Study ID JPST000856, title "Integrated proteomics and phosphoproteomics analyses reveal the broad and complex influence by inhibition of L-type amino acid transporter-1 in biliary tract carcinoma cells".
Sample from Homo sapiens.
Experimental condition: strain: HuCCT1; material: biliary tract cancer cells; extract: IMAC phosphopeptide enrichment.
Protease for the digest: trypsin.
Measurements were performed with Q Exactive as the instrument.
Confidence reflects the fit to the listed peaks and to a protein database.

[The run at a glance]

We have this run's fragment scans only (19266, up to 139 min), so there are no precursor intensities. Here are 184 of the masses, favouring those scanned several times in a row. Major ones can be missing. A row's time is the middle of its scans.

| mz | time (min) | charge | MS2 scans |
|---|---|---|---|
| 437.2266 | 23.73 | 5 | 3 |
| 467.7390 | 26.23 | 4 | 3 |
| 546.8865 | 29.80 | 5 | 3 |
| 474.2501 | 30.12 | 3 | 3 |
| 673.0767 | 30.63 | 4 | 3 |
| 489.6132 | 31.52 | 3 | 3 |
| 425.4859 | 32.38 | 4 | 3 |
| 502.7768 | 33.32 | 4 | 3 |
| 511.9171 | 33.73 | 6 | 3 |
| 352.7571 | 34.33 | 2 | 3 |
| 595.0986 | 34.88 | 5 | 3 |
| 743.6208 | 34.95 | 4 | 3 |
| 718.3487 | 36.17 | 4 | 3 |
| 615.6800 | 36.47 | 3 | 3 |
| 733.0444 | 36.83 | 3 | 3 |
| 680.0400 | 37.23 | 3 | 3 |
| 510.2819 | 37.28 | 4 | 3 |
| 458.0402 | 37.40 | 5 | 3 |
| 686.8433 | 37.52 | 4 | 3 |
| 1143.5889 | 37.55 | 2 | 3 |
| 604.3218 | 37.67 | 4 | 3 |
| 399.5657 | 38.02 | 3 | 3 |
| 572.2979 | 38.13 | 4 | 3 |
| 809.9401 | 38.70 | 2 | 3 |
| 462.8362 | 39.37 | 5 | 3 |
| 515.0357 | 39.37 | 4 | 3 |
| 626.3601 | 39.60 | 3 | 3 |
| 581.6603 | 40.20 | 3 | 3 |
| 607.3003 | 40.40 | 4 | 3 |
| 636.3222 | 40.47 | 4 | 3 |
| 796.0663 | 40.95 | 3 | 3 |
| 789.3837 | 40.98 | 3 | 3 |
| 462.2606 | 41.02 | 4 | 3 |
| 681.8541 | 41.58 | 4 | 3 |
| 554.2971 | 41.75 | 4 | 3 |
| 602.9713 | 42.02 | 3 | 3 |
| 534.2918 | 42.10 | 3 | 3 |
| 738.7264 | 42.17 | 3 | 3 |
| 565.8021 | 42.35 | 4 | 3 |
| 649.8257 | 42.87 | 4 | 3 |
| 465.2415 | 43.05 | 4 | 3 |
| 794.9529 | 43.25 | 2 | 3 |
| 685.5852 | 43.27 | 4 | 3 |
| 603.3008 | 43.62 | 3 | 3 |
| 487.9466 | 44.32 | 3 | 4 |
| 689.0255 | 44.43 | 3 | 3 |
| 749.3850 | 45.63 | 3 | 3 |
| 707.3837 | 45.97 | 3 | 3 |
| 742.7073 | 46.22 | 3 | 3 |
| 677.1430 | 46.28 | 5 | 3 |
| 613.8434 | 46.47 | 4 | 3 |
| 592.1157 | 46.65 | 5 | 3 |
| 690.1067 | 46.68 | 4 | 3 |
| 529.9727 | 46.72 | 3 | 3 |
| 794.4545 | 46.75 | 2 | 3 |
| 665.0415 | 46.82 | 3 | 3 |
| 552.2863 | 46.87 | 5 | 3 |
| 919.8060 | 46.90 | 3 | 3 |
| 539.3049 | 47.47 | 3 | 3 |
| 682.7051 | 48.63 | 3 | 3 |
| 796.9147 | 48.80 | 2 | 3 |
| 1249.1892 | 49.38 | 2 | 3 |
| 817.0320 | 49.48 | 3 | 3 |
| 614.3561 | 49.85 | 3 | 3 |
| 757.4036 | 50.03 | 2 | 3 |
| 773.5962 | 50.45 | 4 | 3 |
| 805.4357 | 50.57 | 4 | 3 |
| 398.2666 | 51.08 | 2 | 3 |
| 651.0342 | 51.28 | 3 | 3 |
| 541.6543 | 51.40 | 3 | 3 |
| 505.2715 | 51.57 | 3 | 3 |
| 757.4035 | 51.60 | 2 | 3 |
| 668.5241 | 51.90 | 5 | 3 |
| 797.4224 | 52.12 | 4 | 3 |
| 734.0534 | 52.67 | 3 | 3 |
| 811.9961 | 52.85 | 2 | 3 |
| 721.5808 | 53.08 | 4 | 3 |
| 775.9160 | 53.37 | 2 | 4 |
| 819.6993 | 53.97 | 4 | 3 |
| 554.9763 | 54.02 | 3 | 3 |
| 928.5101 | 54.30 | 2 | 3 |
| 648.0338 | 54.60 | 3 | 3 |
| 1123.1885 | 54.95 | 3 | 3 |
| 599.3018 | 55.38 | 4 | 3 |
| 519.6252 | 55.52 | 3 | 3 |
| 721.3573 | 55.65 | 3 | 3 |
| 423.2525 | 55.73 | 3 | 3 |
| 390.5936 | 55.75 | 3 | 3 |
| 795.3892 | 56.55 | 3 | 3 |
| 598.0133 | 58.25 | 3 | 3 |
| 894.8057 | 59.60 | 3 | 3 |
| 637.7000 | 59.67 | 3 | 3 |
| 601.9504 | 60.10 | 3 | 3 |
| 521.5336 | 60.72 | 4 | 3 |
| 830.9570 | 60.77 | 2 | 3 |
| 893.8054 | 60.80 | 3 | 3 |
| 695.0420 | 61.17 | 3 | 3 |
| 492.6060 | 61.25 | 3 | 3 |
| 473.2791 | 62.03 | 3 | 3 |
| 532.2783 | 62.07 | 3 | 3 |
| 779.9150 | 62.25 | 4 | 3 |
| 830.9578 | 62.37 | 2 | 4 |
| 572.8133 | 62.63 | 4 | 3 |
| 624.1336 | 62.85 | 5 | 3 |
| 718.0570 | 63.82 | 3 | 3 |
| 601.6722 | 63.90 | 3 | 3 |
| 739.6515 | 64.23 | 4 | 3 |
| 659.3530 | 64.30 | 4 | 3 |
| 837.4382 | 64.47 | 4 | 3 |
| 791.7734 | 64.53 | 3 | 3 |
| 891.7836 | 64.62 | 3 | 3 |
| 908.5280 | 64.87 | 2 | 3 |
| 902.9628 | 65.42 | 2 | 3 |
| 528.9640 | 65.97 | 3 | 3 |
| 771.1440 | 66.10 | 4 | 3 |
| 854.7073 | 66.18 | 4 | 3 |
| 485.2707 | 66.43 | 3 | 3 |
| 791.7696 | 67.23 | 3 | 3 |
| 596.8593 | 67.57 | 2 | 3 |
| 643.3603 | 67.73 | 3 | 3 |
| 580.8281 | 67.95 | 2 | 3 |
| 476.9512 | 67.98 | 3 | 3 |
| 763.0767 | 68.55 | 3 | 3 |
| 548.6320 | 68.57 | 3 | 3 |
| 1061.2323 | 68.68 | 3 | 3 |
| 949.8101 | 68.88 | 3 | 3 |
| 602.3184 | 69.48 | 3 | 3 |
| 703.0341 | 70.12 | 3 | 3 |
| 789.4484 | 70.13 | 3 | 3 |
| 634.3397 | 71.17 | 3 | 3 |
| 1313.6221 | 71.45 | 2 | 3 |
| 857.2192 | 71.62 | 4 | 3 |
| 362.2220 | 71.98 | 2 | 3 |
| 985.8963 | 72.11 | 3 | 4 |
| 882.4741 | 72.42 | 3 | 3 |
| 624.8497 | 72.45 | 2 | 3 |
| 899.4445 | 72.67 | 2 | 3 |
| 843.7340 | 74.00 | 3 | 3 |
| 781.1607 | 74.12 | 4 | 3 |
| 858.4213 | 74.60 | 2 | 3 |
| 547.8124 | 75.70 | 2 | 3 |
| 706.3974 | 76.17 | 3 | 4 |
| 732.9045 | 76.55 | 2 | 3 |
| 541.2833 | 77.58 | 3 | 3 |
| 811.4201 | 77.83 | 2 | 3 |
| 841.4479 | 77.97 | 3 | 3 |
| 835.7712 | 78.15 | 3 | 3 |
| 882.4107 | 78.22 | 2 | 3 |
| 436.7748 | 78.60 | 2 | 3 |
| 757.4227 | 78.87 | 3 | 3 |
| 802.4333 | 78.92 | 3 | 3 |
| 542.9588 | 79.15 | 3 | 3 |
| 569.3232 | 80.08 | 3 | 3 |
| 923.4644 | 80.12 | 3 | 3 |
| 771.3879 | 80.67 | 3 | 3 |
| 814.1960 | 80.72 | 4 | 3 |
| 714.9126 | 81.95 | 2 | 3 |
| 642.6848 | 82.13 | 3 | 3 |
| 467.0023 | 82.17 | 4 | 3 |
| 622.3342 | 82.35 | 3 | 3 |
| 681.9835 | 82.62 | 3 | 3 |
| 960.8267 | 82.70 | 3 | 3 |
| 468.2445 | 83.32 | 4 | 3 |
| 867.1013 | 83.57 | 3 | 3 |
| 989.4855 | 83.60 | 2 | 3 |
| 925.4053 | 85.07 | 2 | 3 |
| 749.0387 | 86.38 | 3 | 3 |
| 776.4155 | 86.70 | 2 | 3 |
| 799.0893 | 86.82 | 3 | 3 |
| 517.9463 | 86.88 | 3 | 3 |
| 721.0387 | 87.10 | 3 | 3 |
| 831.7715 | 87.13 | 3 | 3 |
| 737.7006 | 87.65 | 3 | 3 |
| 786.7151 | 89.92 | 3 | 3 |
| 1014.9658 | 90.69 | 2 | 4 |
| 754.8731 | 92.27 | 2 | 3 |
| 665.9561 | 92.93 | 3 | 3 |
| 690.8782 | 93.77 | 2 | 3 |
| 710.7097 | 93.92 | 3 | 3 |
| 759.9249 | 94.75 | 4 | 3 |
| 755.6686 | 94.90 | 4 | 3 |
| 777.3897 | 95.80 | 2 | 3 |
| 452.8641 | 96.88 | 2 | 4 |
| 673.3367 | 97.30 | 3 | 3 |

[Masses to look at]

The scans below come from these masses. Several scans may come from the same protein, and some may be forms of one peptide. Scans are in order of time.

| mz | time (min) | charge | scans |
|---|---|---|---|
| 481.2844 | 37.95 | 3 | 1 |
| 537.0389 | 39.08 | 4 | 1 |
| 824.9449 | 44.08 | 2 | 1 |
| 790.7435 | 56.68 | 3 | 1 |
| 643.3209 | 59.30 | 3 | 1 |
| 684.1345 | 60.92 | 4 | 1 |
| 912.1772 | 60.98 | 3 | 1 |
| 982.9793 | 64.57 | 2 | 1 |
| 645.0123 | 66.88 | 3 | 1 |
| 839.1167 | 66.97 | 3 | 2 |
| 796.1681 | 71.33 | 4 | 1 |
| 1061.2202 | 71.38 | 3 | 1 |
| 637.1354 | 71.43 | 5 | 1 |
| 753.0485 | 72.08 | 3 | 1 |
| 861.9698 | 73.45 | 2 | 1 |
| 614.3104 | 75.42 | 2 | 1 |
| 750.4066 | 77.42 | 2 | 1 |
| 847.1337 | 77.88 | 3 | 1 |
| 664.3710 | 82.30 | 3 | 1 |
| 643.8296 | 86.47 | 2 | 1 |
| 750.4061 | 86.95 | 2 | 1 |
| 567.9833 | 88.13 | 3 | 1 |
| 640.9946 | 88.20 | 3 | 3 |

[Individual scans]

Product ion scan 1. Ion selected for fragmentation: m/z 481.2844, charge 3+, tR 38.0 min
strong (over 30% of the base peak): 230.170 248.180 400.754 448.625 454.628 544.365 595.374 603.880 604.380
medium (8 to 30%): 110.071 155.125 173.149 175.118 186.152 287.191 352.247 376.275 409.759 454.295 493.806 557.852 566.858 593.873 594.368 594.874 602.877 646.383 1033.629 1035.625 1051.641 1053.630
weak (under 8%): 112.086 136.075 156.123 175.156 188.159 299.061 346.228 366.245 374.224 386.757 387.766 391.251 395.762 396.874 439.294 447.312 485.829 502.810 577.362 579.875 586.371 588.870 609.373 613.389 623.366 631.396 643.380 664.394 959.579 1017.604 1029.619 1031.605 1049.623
Candidate peptides:
1. [+229.1629]-GSK[+229.1629]S[+79.9663]PAK[+229.1629]	0.99
Explained peaks: y1 (376.275), y2 (447.312), y3 (544.365), b1 (287.191), b2 (374.224), b3(2+) (366.245), y4-98 (613.389), y5-98(2+) (485.829), b4-98(2+) (400.754), a2 (346.228), precursor-98(3+) (448.625), tag ion (230.170)

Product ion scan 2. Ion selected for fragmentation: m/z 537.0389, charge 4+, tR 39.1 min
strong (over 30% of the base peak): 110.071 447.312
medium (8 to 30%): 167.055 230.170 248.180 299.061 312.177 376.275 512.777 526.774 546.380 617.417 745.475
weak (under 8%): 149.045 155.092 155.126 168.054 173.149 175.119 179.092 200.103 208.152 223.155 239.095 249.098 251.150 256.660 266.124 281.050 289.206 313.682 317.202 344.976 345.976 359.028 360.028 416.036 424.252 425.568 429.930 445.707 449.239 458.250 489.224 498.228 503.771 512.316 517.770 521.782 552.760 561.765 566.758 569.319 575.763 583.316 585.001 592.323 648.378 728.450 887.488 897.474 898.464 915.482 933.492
Candidate peptides:
1. [+229.1629]-RGS[+79.9663]NTTSHLHQAVAK[+229.1629]	0.95
Explained peaks: y1 (376.275), y2 (447.312), y3 (546.380), y4 (617.417), y5 (745.475), b8(2+) (575.763), y5-17 (728.450), b3-98 (512.316), b3-98(2+) (256.660), b4-98(2+) (313.682), b7-98 (915.482), b7-98(2+) (458.250), b7-18(2+) (498.228), b8-98(2+) (526.774), b8-18(2+) (566.758), b9-98(2+) (583.316), internal QA (200.103), internal HL-28 (223.155), internal HL (251.150), internal HQ (266.124), imm H (110.071), tag ion (230.170)

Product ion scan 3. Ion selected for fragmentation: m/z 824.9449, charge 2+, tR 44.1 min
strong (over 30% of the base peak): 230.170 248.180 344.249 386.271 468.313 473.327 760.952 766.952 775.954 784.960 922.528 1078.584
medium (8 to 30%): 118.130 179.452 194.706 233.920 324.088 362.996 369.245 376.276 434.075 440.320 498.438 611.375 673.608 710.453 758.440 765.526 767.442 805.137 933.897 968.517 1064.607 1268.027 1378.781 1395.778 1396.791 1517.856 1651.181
Candidate peptides: unassigned

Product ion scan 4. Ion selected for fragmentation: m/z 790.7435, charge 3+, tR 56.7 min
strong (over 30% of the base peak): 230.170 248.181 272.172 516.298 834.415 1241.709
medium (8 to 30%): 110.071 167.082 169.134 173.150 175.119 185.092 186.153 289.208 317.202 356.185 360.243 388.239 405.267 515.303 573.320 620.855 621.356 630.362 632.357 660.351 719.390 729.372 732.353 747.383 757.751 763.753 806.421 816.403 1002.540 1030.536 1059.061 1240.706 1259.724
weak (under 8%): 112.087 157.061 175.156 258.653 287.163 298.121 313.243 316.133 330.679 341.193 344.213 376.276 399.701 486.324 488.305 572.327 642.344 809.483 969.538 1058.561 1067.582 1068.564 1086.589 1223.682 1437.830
Candidate peptides: unassigned

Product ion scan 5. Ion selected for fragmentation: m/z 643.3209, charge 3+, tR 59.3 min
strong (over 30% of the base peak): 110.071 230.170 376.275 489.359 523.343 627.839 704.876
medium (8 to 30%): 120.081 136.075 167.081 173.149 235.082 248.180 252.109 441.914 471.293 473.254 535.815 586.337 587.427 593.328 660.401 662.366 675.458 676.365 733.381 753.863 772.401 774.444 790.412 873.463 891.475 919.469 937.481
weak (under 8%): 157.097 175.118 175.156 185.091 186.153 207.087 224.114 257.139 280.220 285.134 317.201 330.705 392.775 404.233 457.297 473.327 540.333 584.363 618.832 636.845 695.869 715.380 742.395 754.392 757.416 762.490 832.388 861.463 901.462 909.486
Candidate peptides:
1. [+229.1629]-SSS[+79.9663]LEGFHNHFK[+229.1629]	0.90
2. [+229.1629]-SS[+79.9663]SLEGFHNHFK[+229.1629]	0.05
Explained peaks (top candidate): y1 (376.275), y2 (523.343), y3 (660.401), y3(2+) (330.705), y4 (774.444), b1 (317.201), b2 (404.233), y4-17 (757.416), y10-18(2+) (753.863), b3-98 (473.254), b4-98 (586.337), b5-98 (715.380), b6-98 (772.401), b7-98 (919.469), imm H (110.071), imm F (120.081), tag ion (230.170)

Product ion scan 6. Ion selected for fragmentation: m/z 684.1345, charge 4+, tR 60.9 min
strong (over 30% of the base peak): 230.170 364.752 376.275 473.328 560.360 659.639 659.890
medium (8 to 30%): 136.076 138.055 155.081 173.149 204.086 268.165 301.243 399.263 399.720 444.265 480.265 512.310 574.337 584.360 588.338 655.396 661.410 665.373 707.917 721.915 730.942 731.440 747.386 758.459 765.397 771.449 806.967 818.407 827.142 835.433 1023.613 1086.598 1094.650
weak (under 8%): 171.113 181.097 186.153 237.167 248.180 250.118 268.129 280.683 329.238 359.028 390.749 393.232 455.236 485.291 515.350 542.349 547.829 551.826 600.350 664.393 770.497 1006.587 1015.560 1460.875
Candidate peptides:
1. [+229.1629]-VDSGTEK[+229.1629]PGLVAPES[+79.9663]PVRK[+229.1629]	0.99
Explained peaks: y1 (376.275), y4(2+) (364.752), b1 (329.238), b2 (444.265), b6 (818.407), b7(2+) (588.338), b9(2+) (665.373), b10(2+) (721.915), b11(2+) (771.449), b12(2+) (806.967), y2-17 (515.350), y5-98(2+) (399.263), y7-98 (1023.613), y7-98(2+) (512.310), y8-98 (1094.650), y8-98(2+) (547.829), y12-98 (1460.875), y12-98(2+) (730.942), a1 (301.243), precursor-98(4+) (659.639), internal PGL (268.165), internal EK[+229.1629]P (584.360), tag ion (230.170), precursor-98(4+) iso1 (659.890), y12-98(2+) iso1 (731.440)

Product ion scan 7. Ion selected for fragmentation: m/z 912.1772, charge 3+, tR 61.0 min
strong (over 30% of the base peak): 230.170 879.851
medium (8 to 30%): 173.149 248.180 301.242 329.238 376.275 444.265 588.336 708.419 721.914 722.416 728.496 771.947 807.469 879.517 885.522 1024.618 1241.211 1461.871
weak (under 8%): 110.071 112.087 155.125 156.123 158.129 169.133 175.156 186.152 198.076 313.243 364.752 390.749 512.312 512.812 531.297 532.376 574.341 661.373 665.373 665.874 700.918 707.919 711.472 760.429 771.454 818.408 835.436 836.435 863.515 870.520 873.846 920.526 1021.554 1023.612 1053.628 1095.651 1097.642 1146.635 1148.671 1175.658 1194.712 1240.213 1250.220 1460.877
Candidate peptides:
1. [+229.1629]-VDSGTEK[+229.1629]PGLVAPES[+79.9663]PVRK[+229.1629] picked at isotope +1	0.99
Explained peaks: y1 (376.275), y2 (532.376), y4 (728.496), y4(2+) (364.752), b1 (329.238), b2 (444.265), b3 (531.297), b6 (818.408), b7 (1175.658), b7(2+) (588.336), b9(2+) (665.373), b10(2+) (721.914), b11(2+) (771.454), y4-17 (711.472), y7-98 (1023.612), y7-98(2+) (512.312), y12-98 (1460.877), y15-98(2+) (1024.618), a1 (301.242), imm R-17 (112.087), tag ion (230.170), y7-98(2+) iso1 (512.812), b9(2+) iso1 (665.874), b10(2+) iso1 (722.416), y12-98 iso1 (1461.871)

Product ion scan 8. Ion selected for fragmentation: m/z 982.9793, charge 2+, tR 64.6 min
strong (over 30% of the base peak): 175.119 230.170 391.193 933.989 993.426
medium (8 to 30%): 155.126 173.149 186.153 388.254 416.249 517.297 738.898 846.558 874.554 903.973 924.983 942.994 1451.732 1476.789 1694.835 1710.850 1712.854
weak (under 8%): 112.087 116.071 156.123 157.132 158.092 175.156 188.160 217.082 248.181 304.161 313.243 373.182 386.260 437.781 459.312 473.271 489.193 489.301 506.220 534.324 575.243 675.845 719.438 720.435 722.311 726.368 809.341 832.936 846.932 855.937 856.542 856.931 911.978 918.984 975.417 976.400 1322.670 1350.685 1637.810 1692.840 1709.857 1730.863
Candidate peptides:
1. [+229.1629]-WTK[+229.1629]PSSFS[+79.9663]DSER	0.95
Explained peaks: y1 (175.119), y2 (304.161), y3 (391.193), y4 (506.220), b1 (416.249), b2 (517.297), b3 (874.554), y1-17 (158.092), y3-18 (373.182), y4-17 (489.193), y5-98 (575.243), y6-98 (722.311), y7-98 (809.341), y9-98 (993.426), y10-98 (1350.685), y10-98(2+) (675.845), y11-98 (1451.732), y11-98(2+) (726.368), b3-18 (856.542), b9-98 (1476.789), b9-98(2+) (738.898), b11-98(2+) (846.932), a1 (388.254), a2 (489.301), a3 (846.558), precursor-98(2+) (933.989), internal SE (217.082), internal TK[+229.1629] (459.312), imm R-17 (112.087), tag ion (230.170)

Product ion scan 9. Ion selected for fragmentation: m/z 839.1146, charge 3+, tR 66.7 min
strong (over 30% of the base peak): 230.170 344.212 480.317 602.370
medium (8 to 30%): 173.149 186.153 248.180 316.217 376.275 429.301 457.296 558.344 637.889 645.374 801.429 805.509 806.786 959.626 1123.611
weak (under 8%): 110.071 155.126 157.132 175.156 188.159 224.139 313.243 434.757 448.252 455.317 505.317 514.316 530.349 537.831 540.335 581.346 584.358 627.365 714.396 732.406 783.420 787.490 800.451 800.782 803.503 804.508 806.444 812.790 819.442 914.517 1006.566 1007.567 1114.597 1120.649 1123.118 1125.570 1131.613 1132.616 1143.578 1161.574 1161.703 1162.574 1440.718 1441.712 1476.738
Candidate peptides:
1. [+229.1629]-NLTSSS[+79.9663]LNDISDK[+229.1629]PEK[+229.1629]	0.95
Explained peaks: y1 (376.275), y2 (505.317), y3 (602.370), y4 (959.626), y4(2+) (480.317), y5(2+) (537.831), y6(2+) (581.346), y7(2+) (637.889), b1 (344.212), b2 (457.296), b3 (558.344), b4 (645.374), b5 (732.406), y3-18 (584.358), y10-17(2+) (800.451), b3-18 (540.335), b4-18 (627.365), b5-18 (714.396), b6-98 (801.429), b7-98 (914.517), b9-98 (1143.578), a1 (316.217), a2 (429.301), a3 (530.349), internal K[+229.1629]P (455.317), tag ion (230.170)

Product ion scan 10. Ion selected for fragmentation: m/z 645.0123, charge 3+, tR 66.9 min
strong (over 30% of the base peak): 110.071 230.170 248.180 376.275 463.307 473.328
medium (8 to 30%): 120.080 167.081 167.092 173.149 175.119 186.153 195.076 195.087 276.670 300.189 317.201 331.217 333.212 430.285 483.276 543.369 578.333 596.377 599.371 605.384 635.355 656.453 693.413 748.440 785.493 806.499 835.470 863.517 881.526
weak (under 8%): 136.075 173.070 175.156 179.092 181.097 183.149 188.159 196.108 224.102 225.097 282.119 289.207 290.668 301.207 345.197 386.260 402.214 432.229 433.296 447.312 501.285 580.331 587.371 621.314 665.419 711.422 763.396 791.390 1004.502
Candidate peptides:
1. [+229.1629]-SPSPLLGHS[+79.9663]LGN[+0.9840]SK[+229.1629]	0.80
Explained peaks: y1 (376.275), y2 (463.307), y3 (578.333), y4 (635.355), y5 (748.440), b1 (317.201), b3 (501.285), b5 (711.422), b7 (881.526), b3-18 (483.276), b4-18 (580.331), b5-18 (693.413), b6-18 (806.499), b7-18 (863.517), a1 (289.207), a2 (386.260), imm H (110.071), tag ion (230.170)

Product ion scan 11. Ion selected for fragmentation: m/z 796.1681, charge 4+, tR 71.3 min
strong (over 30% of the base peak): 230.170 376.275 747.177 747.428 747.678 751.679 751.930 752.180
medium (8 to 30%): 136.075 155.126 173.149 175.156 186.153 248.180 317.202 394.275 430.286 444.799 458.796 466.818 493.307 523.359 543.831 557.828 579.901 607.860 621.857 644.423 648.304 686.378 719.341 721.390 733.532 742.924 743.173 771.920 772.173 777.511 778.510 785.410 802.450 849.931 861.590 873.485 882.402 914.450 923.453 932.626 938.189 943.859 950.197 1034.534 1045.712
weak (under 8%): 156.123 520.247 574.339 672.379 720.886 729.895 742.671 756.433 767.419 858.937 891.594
Candidate peptides:
1. [+229.1629]-SLK[+229.1629]ES[+79.9663]EQES[+79.9663]EEEILAQK[+229.1629]K[+229.1629]	0.99
Explained peaks: y1 (376.275), y2 (733.532), y3 (861.590), y4 (932.626), y4(2+) (466.818), y5 (1045.712), y5(2+) (523.359), y6(2+) (579.901), y7(2+) (644.423), b1 (317.202), b2 (430.286), b3(2+) (394.275), b4(2+) (458.796), b5-98(2+) (493.307), b6-98(2+) (557.828), b7-98(2+) (621.857), b8-98(2+) (686.378), tag ion (230.170)

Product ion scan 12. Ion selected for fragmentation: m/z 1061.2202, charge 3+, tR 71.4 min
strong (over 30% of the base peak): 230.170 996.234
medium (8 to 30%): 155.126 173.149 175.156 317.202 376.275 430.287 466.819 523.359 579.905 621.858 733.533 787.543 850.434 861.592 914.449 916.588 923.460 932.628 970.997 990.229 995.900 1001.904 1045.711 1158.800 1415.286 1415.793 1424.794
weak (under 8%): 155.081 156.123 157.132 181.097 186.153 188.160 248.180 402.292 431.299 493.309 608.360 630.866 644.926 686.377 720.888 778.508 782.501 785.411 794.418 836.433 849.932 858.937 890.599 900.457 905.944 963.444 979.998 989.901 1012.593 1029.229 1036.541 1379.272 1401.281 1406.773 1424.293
Same neutral mass as scan 11, in a different charge state and at about the same time. Recurring here: scan 11's y1, y2, y3, y4, y4(2+), y5, y5(2+) and y6(2+).
Candidate peptides:
1. [+229.1629]-SLK[+229.1629]ES[+79.9663]EQES[+79.9663]EEEILAQK[+229.1629]K[+229.1629]	0.99
Explained peaks: y1 (376.275), y2 (733.533), y3 (861.592), y3(2+) (431.299), y4 (932.628), y4(2+) (466.819), y5 (1045.711), y5(2+) (523.359), y6 (1158.800), y6(2+) (579.905), b1 (317.202), b2 (430.287), b3 (787.543), b4 (916.588), b5-98(2+) (493.309), b7-98(2+) (621.858), b8-98(2+) (686.377), b12-98(2+) (963.444), a2 (402.292), tag ion (230.170)

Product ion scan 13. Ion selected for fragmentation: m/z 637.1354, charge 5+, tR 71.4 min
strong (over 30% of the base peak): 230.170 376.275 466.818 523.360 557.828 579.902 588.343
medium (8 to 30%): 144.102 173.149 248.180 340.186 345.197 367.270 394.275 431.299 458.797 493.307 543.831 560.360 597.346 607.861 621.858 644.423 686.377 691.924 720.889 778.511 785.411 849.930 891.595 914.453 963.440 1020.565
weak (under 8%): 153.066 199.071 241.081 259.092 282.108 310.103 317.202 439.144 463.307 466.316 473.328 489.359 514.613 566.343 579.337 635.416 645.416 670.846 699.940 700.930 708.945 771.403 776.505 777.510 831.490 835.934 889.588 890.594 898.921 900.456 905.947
Same neutral mass as scan 12, in a different charge state and at about the same time. Shared peaks include scan 12's b1, y1, y3(2+), y4(2+), y5(2+) and y6(2+).
Candidate peptides:
1. [+229.1629]-SLK[+229.1629]ES[+79.9663]EQES[+79.9663]EEEILAQK[+229.1629]K[+229.1629]	0.99
Explained peaks: y1 (376.275), y2(2+) (367.270), y3(2+) (431.299), y4(2+) (466.818), y5(2+) (523.360), y6(2+) (579.902), y7(2+) (644.423), y8(2+) (708.945), b1 (317.202), b3(2+) (394.275), b4(2+) (458.797), b7(2+) (670.846), y7-18(2+) (635.416), y8-18(2+) (699.940), b5-98(2+) (493.307), b6-98(2+) (557.828), b7-98(2+) (621.858), b8-98(2+) (686.377), b11-98(2+) (898.921), b12-98(2+) (963.440), internal EE-18 (241.081), internal EE (259.092), tag ion (230.170)

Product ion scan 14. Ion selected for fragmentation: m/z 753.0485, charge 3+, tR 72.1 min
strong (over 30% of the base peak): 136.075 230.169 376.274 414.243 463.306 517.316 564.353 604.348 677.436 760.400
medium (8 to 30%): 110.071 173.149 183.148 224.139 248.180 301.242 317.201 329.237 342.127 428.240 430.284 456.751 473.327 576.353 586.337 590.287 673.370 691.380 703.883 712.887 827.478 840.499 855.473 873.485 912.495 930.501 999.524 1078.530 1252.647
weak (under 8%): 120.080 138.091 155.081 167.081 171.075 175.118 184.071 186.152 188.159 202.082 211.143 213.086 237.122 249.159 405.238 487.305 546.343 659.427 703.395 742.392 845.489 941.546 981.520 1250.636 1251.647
Candidate peptides:
1. [+229.1629]-SLSSSS[+79.9663]IGSNSTYLTSK[+229.1629]	0.90
Explained peaks: y1 (376.274), y2 (463.306), y3 (564.353), y4 (677.436), y5 (840.499), y6 (941.546), b1 (317.201), b2 (430.284), b3 (517.316), b4 (604.348), b5 (691.380), y3-18 (546.343), y4-18 (659.427), b4-18 (586.337), b5-18 (673.370), b6-98 (760.400), b7-98 (873.485), b8-98 (930.501), a4 (576.353), internal SN-18 (184.071), internal SN (202.082), imm Y (136.075), tag ion (230.169)

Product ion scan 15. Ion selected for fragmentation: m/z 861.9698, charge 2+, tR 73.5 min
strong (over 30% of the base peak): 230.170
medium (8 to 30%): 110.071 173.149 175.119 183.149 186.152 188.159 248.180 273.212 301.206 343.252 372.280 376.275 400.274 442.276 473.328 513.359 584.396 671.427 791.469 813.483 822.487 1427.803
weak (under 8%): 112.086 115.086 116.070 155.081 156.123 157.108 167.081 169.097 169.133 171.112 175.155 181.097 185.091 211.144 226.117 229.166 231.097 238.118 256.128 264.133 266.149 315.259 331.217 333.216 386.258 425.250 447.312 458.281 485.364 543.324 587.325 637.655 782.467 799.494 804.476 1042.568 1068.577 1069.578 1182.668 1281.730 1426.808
Candidate peptides:
1. [+229.1629]-AVLASQTS[+79.9663]LTPLGR	0.45
2. [+229.1629]-AVLASQT[+79.9663]SLTPLGR	0.45
3. [+229.1629]-AVLASQTSLT[+79.9663]PLGR	0.05
Explained peaks (top candidate): y1 (175.119), y4 (442.276), y5 (543.324), b1 (301.206), b2 (400.274), b3 (513.359), b4 (584.396), b5 (671.427), b6 (799.494), y1-18 (157.108), y4-17 (425.250), b6-17 (782.467), a1 (273.212), a2 (372.280), a3 (485.364), imm R-17 (112.086), tag ion (230.170)

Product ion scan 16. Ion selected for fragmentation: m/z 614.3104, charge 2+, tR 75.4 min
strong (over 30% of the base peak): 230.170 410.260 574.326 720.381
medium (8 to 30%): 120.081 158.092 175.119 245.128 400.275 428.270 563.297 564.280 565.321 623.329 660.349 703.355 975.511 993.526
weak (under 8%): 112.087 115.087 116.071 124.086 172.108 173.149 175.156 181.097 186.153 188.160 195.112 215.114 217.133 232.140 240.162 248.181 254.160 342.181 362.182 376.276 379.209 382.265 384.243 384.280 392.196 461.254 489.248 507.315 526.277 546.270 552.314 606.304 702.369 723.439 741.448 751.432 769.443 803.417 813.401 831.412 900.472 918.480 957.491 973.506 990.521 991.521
Candidate peptides:
1. [+229.1629]-PT[+79.9663]PPFFGR	0.99
Explained peaks: y1 (175.119), y2 (232.140), y3 (379.209), y4 (526.277), y5 (623.329), y6 (720.381), y1-17 (158.092), y2-17 (215.114), y3-17 (362.182), y5-17 (606.304), y6-17 (703.355), y7-98 (803.417), b2-98 (410.260), b3-98 (507.315), b5-98 (751.432), precursor-98(2+) (565.321), internal PP (195.112), internal PF-28 (217.133), internal PF (245.128), internal PPF (342.181), internal PFF (392.196), internal PPFF (489.248), internal PPFFG (546.270), imm R-17 (112.087), imm F (120.081), tag ion (230.170)

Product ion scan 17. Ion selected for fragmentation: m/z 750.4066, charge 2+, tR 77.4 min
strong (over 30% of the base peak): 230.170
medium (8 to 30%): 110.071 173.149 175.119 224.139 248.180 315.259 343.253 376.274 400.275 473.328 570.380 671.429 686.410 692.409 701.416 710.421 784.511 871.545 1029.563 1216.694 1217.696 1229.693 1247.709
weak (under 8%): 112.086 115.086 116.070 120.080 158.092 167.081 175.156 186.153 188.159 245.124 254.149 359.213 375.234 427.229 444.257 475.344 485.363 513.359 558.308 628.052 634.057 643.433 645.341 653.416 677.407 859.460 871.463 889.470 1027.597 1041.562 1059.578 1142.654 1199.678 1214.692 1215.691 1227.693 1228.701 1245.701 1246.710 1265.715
Candidate peptides:
1. [+229.1629]-LGLGTLSSS[+79.9663]LSR	0.80
2. [+229.1629]-LGLGTLSS[+79.9663]SLSR	0.15
Explained peaks (top candidate): y1 (175.119), y3 (375.234), b1 (343.253), b2 (400.275), b3 (513.359), b4 (570.380), b5 (671.429), b6 (784.511), b7 (871.545), y1-17 (158.092), y2-17 (245.124), y4-98 (444.257), y9-98 (889.470), y11-98 (1059.578), b5-18 (653.416), b9-98 (1027.597), a1 (315.259), a3 (485.363), a5 (643.433), precursor-98(2+) (701.416), imm R-17 (112.086), tag ion (230.170)

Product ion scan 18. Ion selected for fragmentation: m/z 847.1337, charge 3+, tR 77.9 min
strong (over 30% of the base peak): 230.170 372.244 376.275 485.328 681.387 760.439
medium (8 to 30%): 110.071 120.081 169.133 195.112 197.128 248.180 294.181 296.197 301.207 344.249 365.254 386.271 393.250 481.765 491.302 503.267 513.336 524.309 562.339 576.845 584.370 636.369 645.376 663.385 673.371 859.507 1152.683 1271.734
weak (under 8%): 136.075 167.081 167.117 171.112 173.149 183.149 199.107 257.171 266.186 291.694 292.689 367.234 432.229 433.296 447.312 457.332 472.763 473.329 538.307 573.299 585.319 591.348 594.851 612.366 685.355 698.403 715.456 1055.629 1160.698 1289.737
Candidate peptides:
1. [+229.1629]-RPES[+79.9663]PPSILTPPVVPTADK[+229.1629]	0.70
2. [+229.1629]-RPESPPS[+79.9663]ILTPPVVPTADK[+229.1629]	0.30
Explained peaks (top candidate): y1 (376.275), y2 (491.302), y3 (562.339), y4 (663.385), y5 (760.439), y6 (859.507), y8 (1055.629), y9 (1152.683), y9(2+) (576.845), b1 (386.271), b3 (612.366), y4-18 (645.376), b4-98 (681.387), b7-98(2+) (481.765), b8-98(2+) (538.307), b9-98(2+) (594.851), b10-98 (1289.737), b10-18(2+) (685.355), a3 (584.370), internal PP-28 (167.117), internal PV-28 (169.133), internal TP-28 (171.112), internal PP (195.112), internal PV (197.128), internal TP (199.107), internal PPV (294.181), internal PVV (296.197), internal PPVV (393.250), internal PPVVPT (591.348), tag ion (230.170)

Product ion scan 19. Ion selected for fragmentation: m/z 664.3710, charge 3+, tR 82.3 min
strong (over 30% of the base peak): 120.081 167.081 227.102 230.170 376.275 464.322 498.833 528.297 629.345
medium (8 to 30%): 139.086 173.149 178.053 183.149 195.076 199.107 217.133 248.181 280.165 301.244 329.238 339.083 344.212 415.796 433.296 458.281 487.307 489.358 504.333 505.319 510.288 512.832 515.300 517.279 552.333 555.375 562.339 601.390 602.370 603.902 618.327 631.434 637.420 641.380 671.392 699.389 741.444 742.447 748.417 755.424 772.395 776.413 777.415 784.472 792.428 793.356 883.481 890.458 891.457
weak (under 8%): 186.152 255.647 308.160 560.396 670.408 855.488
Candidate peptides:
1. [+229.1629]-NPSINQILLS[+79.9663]PEK[+229.1629]	0.99
Explained peaks: y1 (376.275), y2 (505.319), y3 (602.370), b1 (344.212), b3 (528.297), b4 (641.380), b5 (755.424), b6 (883.481), y2-18 (487.307), y4-98 (671.392), y5-98 (784.472), b3-18 (510.288), a6 (855.488), tag ion (230.170)

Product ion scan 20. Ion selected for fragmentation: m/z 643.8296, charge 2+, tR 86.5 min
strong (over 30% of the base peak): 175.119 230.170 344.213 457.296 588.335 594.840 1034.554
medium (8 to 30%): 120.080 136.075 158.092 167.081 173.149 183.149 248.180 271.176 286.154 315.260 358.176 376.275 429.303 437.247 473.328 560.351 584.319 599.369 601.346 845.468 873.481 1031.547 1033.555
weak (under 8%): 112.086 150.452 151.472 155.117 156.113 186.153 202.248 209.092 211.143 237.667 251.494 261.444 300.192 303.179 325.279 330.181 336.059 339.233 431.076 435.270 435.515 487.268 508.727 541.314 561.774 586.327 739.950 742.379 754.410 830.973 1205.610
Candidate peptides:
1. [+229.1629]-NLMPS[+79.9663]FIR	0.65
Explained peaks: y1 (175.119), y3 (435.270), b1 (344.213), b2 (457.296), b3 (588.335), y1-17 (158.092), y2-17 (271.176), y5-98 (601.346), y7-98 (845.468), b5-98 (754.410), a2 (429.303), precursor-98(2+) (594.840), imm R-17 (112.086), imm F (120.080), tag ion (230.170)

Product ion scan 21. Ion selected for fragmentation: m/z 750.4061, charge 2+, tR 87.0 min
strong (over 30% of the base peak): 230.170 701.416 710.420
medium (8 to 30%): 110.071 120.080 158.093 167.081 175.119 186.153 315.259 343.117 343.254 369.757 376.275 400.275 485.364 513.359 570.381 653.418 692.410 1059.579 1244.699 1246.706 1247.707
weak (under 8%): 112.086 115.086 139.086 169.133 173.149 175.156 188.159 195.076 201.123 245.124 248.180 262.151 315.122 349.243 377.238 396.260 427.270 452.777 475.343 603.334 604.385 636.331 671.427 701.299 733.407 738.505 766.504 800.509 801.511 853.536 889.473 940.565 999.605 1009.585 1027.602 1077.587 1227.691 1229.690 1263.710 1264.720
Candidate peptides:
1. [+229.1629]-LGLGT[+79.9663]LSSSLSR	0.60
2. [+229.1629]-LGLGTLS[+79.9663]SSLSR	0.30
3. [+229.1629]-LGLGTLSS[+79.9663]SLSR	0.05
Explained peaks (top candidate): y1 (175.119), y2 (262.151), y6 (636.331), b1 (343.254), b2 (400.275), b3 (513.359), b4 (570.381), y1-17 (158.093), y2-17 (245.124), y9-98 (889.473), y11-98 (1059.579), b5-98 (653.418), b6-98 (766.504), b7-98 (853.536), b8-98 (940.565), b9-98 (1027.602), a1 (315.259), a3 (485.364), precursor-98(2+) (701.416), imm R-17 (112.086), tag ion (230.170)

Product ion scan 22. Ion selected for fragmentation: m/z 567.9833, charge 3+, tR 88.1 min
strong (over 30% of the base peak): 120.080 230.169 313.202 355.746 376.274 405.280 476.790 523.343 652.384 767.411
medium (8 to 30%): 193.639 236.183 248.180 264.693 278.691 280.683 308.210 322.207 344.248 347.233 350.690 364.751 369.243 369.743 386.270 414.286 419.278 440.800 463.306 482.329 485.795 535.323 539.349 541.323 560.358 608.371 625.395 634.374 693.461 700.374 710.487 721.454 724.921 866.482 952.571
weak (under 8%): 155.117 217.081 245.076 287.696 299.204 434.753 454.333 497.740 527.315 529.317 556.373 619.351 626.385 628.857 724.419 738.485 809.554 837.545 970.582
Candidate peptides:
1. [+229.1629]-RLGS[+79.9663]LVDEFK[+229.1629]	0.99
Explained peaks: y1 (376.274), y2 (523.343), y3 (652.384), y4 (767.411), y5 (866.482), b1 (386.270), b1(2+) (193.639), b3 (556.373), b3(2+) (278.691), y3-18 (634.374), b2-17 (482.329), b3-17 (539.349), b4-98 (625.395), b4-98(2+) (313.202), b5-98 (738.485), b5-98(2+) (369.743), b6-98 (837.545), b6-98(2+) (419.278), b7-98 (952.571), b7-98(2+) (476.790), precursor-98(3+) (535.323), internal DE-28 (217.081), internal DE (245.076), imm F (120.080), tag ion (230.169)

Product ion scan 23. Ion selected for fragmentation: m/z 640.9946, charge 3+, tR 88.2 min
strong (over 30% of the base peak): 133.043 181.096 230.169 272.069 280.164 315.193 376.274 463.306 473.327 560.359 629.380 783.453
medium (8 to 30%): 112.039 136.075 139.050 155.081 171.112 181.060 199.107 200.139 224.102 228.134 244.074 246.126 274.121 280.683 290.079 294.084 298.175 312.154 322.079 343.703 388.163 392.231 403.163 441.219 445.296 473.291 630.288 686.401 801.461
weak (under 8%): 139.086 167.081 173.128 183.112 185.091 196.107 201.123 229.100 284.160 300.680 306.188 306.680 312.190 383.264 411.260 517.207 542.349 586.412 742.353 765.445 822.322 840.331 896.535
Candidate peptides:
1. [+42.0106]-SC[+57.0215]INLPTVLPGS[+79.9663]PSK[+229.1629]	0.99
Explained peaks: y1 (376.274), y2 (463.306), y3 (560.359), y3(2+) (280.683), y6(2+) (441.219), b2 (290.079), b3 (403.163), b4 (517.207), b5 (630.288), y2-18 (445.296), y3-18 (542.349), y4-98 (629.380), y4-98(2+) (315.193), y5-98 (686.401), y5-98(2+) (343.703), y6-98 (783.453), y6-98(2+) (392.231), y7-98 (896.535), b2-18 (272.069), internal PG (155.081), internal PS-18 (167.081), internal PT-28 (171.112), internal TV-28 (173.128), internal PT-18 (181.096), internal TV-18 (183.112), internal PS (185.091), internal PT (199.107), internal IN-28 (200.139), internal TV (201.123), internal IN (228.134), internal C[+57.0215]I-28 (246.126), internal C[+57.0215]I (274.121), internal PTV-18 (280.164), internal PTV (298.175), internal LPT (312.190), internal PGS[+79.9663] (322.079), internal C[+57.0215]IN (388.163), internal LPTV (411.260), imm C(cam) (133.043), tag ion (230.169)

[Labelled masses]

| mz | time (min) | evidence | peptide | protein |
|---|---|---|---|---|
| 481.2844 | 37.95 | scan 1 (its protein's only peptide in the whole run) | [+229.1629]-GSK[+229.1629]S[+79.9663]PAK[+229.1629] | HUWE1 (rests on one peptide) |
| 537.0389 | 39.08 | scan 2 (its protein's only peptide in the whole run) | [+229.1629]-RGS[+79.9663]NTTSHLHQAVAK[+229.1629] | UQCRC2 (rests on one peptide) |
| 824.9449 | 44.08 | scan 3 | not assigned | - |
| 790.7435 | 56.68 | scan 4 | not assigned | - |
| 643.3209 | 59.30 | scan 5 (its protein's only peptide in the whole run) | [+229.1629]-SSS[+79.9663]LEGFHNHFK[+229.1629] (site uncertain) | GAB1 (or a close relative) (rests on one peptide) |
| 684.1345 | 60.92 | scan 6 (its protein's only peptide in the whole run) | [+229.1629]-VDSGTEK[+229.1629]PGLVAPES[+79.9663]PVRK[+229.1629] | MAST4 (rests on one peptide) |
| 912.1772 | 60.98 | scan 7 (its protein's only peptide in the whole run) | [+229.1629]-VDSGTEK[+229.1629]PGLVAPES[+79.9663]PVRK[+229.1629] picked at isotope +1 | MAST4 (rests on one peptide) |
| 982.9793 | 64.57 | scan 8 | [+229.1629]-WTK[+229.1629]PSSFS[+79.9663]DSER | LEMD2 |
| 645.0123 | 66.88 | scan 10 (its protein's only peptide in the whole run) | [+229.1629]-SPSPLLGHS[+79.9663]LGN[+0.9840]SK[+229.1629] (uncertain) | MAST4, if the peptide is right (rests on one peptide) |
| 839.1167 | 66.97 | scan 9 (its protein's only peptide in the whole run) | [+229.1629]-NLTSSS[+79.9663]LNDISDK[+229.1629]PEK[+229.1629] | SLC4A4 (rests on one peptide) |
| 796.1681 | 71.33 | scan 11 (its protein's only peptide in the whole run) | [+229.1629]-SLK[+229.1629]ES[+79.9663]EQES[+79.9663]EEEILAQK[+229.1629]K[+229.1629] | HIRIP3 (rests on one peptide) |
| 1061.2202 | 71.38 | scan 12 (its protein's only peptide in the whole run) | [+229.1629]-SLK[+229.1629]ES[+79.9663]EQES[+79.9663]EEEILAQK[+229.1629]K[+229.1629] | HIRIP3 (rests on one peptide) |
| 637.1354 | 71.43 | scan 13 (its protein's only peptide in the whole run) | [+229.1629]-SLK[+229.1629]ES[+79.9663]EQES[+79.9663]EEEILAQK[+229.1629]K[+229.1629] | HIRIP3 (rests on one peptide) |
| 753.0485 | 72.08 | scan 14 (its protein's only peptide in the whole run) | [+229.1629]-SLSSSS[+79.9663]IGSNSTYLTSK[+229.1629] | ADGRG6 (rests on one peptide) |
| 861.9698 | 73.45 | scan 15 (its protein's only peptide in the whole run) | [+229.1629]-AVLASQTS[+79.9663]LTPLGR (site uncertain) | STXBP4 (rests on one peptide) |
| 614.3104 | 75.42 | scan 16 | [+229.1629]-PT[+79.9663]PPFFGR | RBM14 |
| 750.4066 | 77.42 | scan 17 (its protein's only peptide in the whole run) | [+229.1629]-LGLGTLSSS[+79.9663]LSR (site uncertain) | SBF1 (rests on one peptide) |
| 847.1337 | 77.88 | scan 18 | [+229.1629]-RPES[+79.9663]PPSILTPPVVPTADK[+229.1629] (site uncertain) | MLLT6 |
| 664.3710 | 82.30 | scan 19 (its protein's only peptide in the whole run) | [+229.1629]-NPSINQILLS[+79.9663]PEK[+229.1629] | PSME4 (rests on one peptide) |
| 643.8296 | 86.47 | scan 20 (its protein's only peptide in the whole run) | [+229.1629]-NLMPS[+79.9663]FIR (uncertain) | SAV1, if the peptide is right (rests on one peptide) |
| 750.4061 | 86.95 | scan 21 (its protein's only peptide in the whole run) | [+229.1629]-LGLGT[+79.9663]LSSSLSR (site uncertain) | SBF1 (rests on one peptide) |
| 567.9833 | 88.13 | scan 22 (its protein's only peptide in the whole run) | [+229.1629]-RLGS[+79.9663]LVDEFK[+229.1629] | XRCC6 (rests on one peptide) |
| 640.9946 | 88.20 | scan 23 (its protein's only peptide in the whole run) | [+42.0106]-SC[+57.0215]INLPTVLPGS[+79.9663]PSK[+229.1629] | TK1 (rests on one peptide) |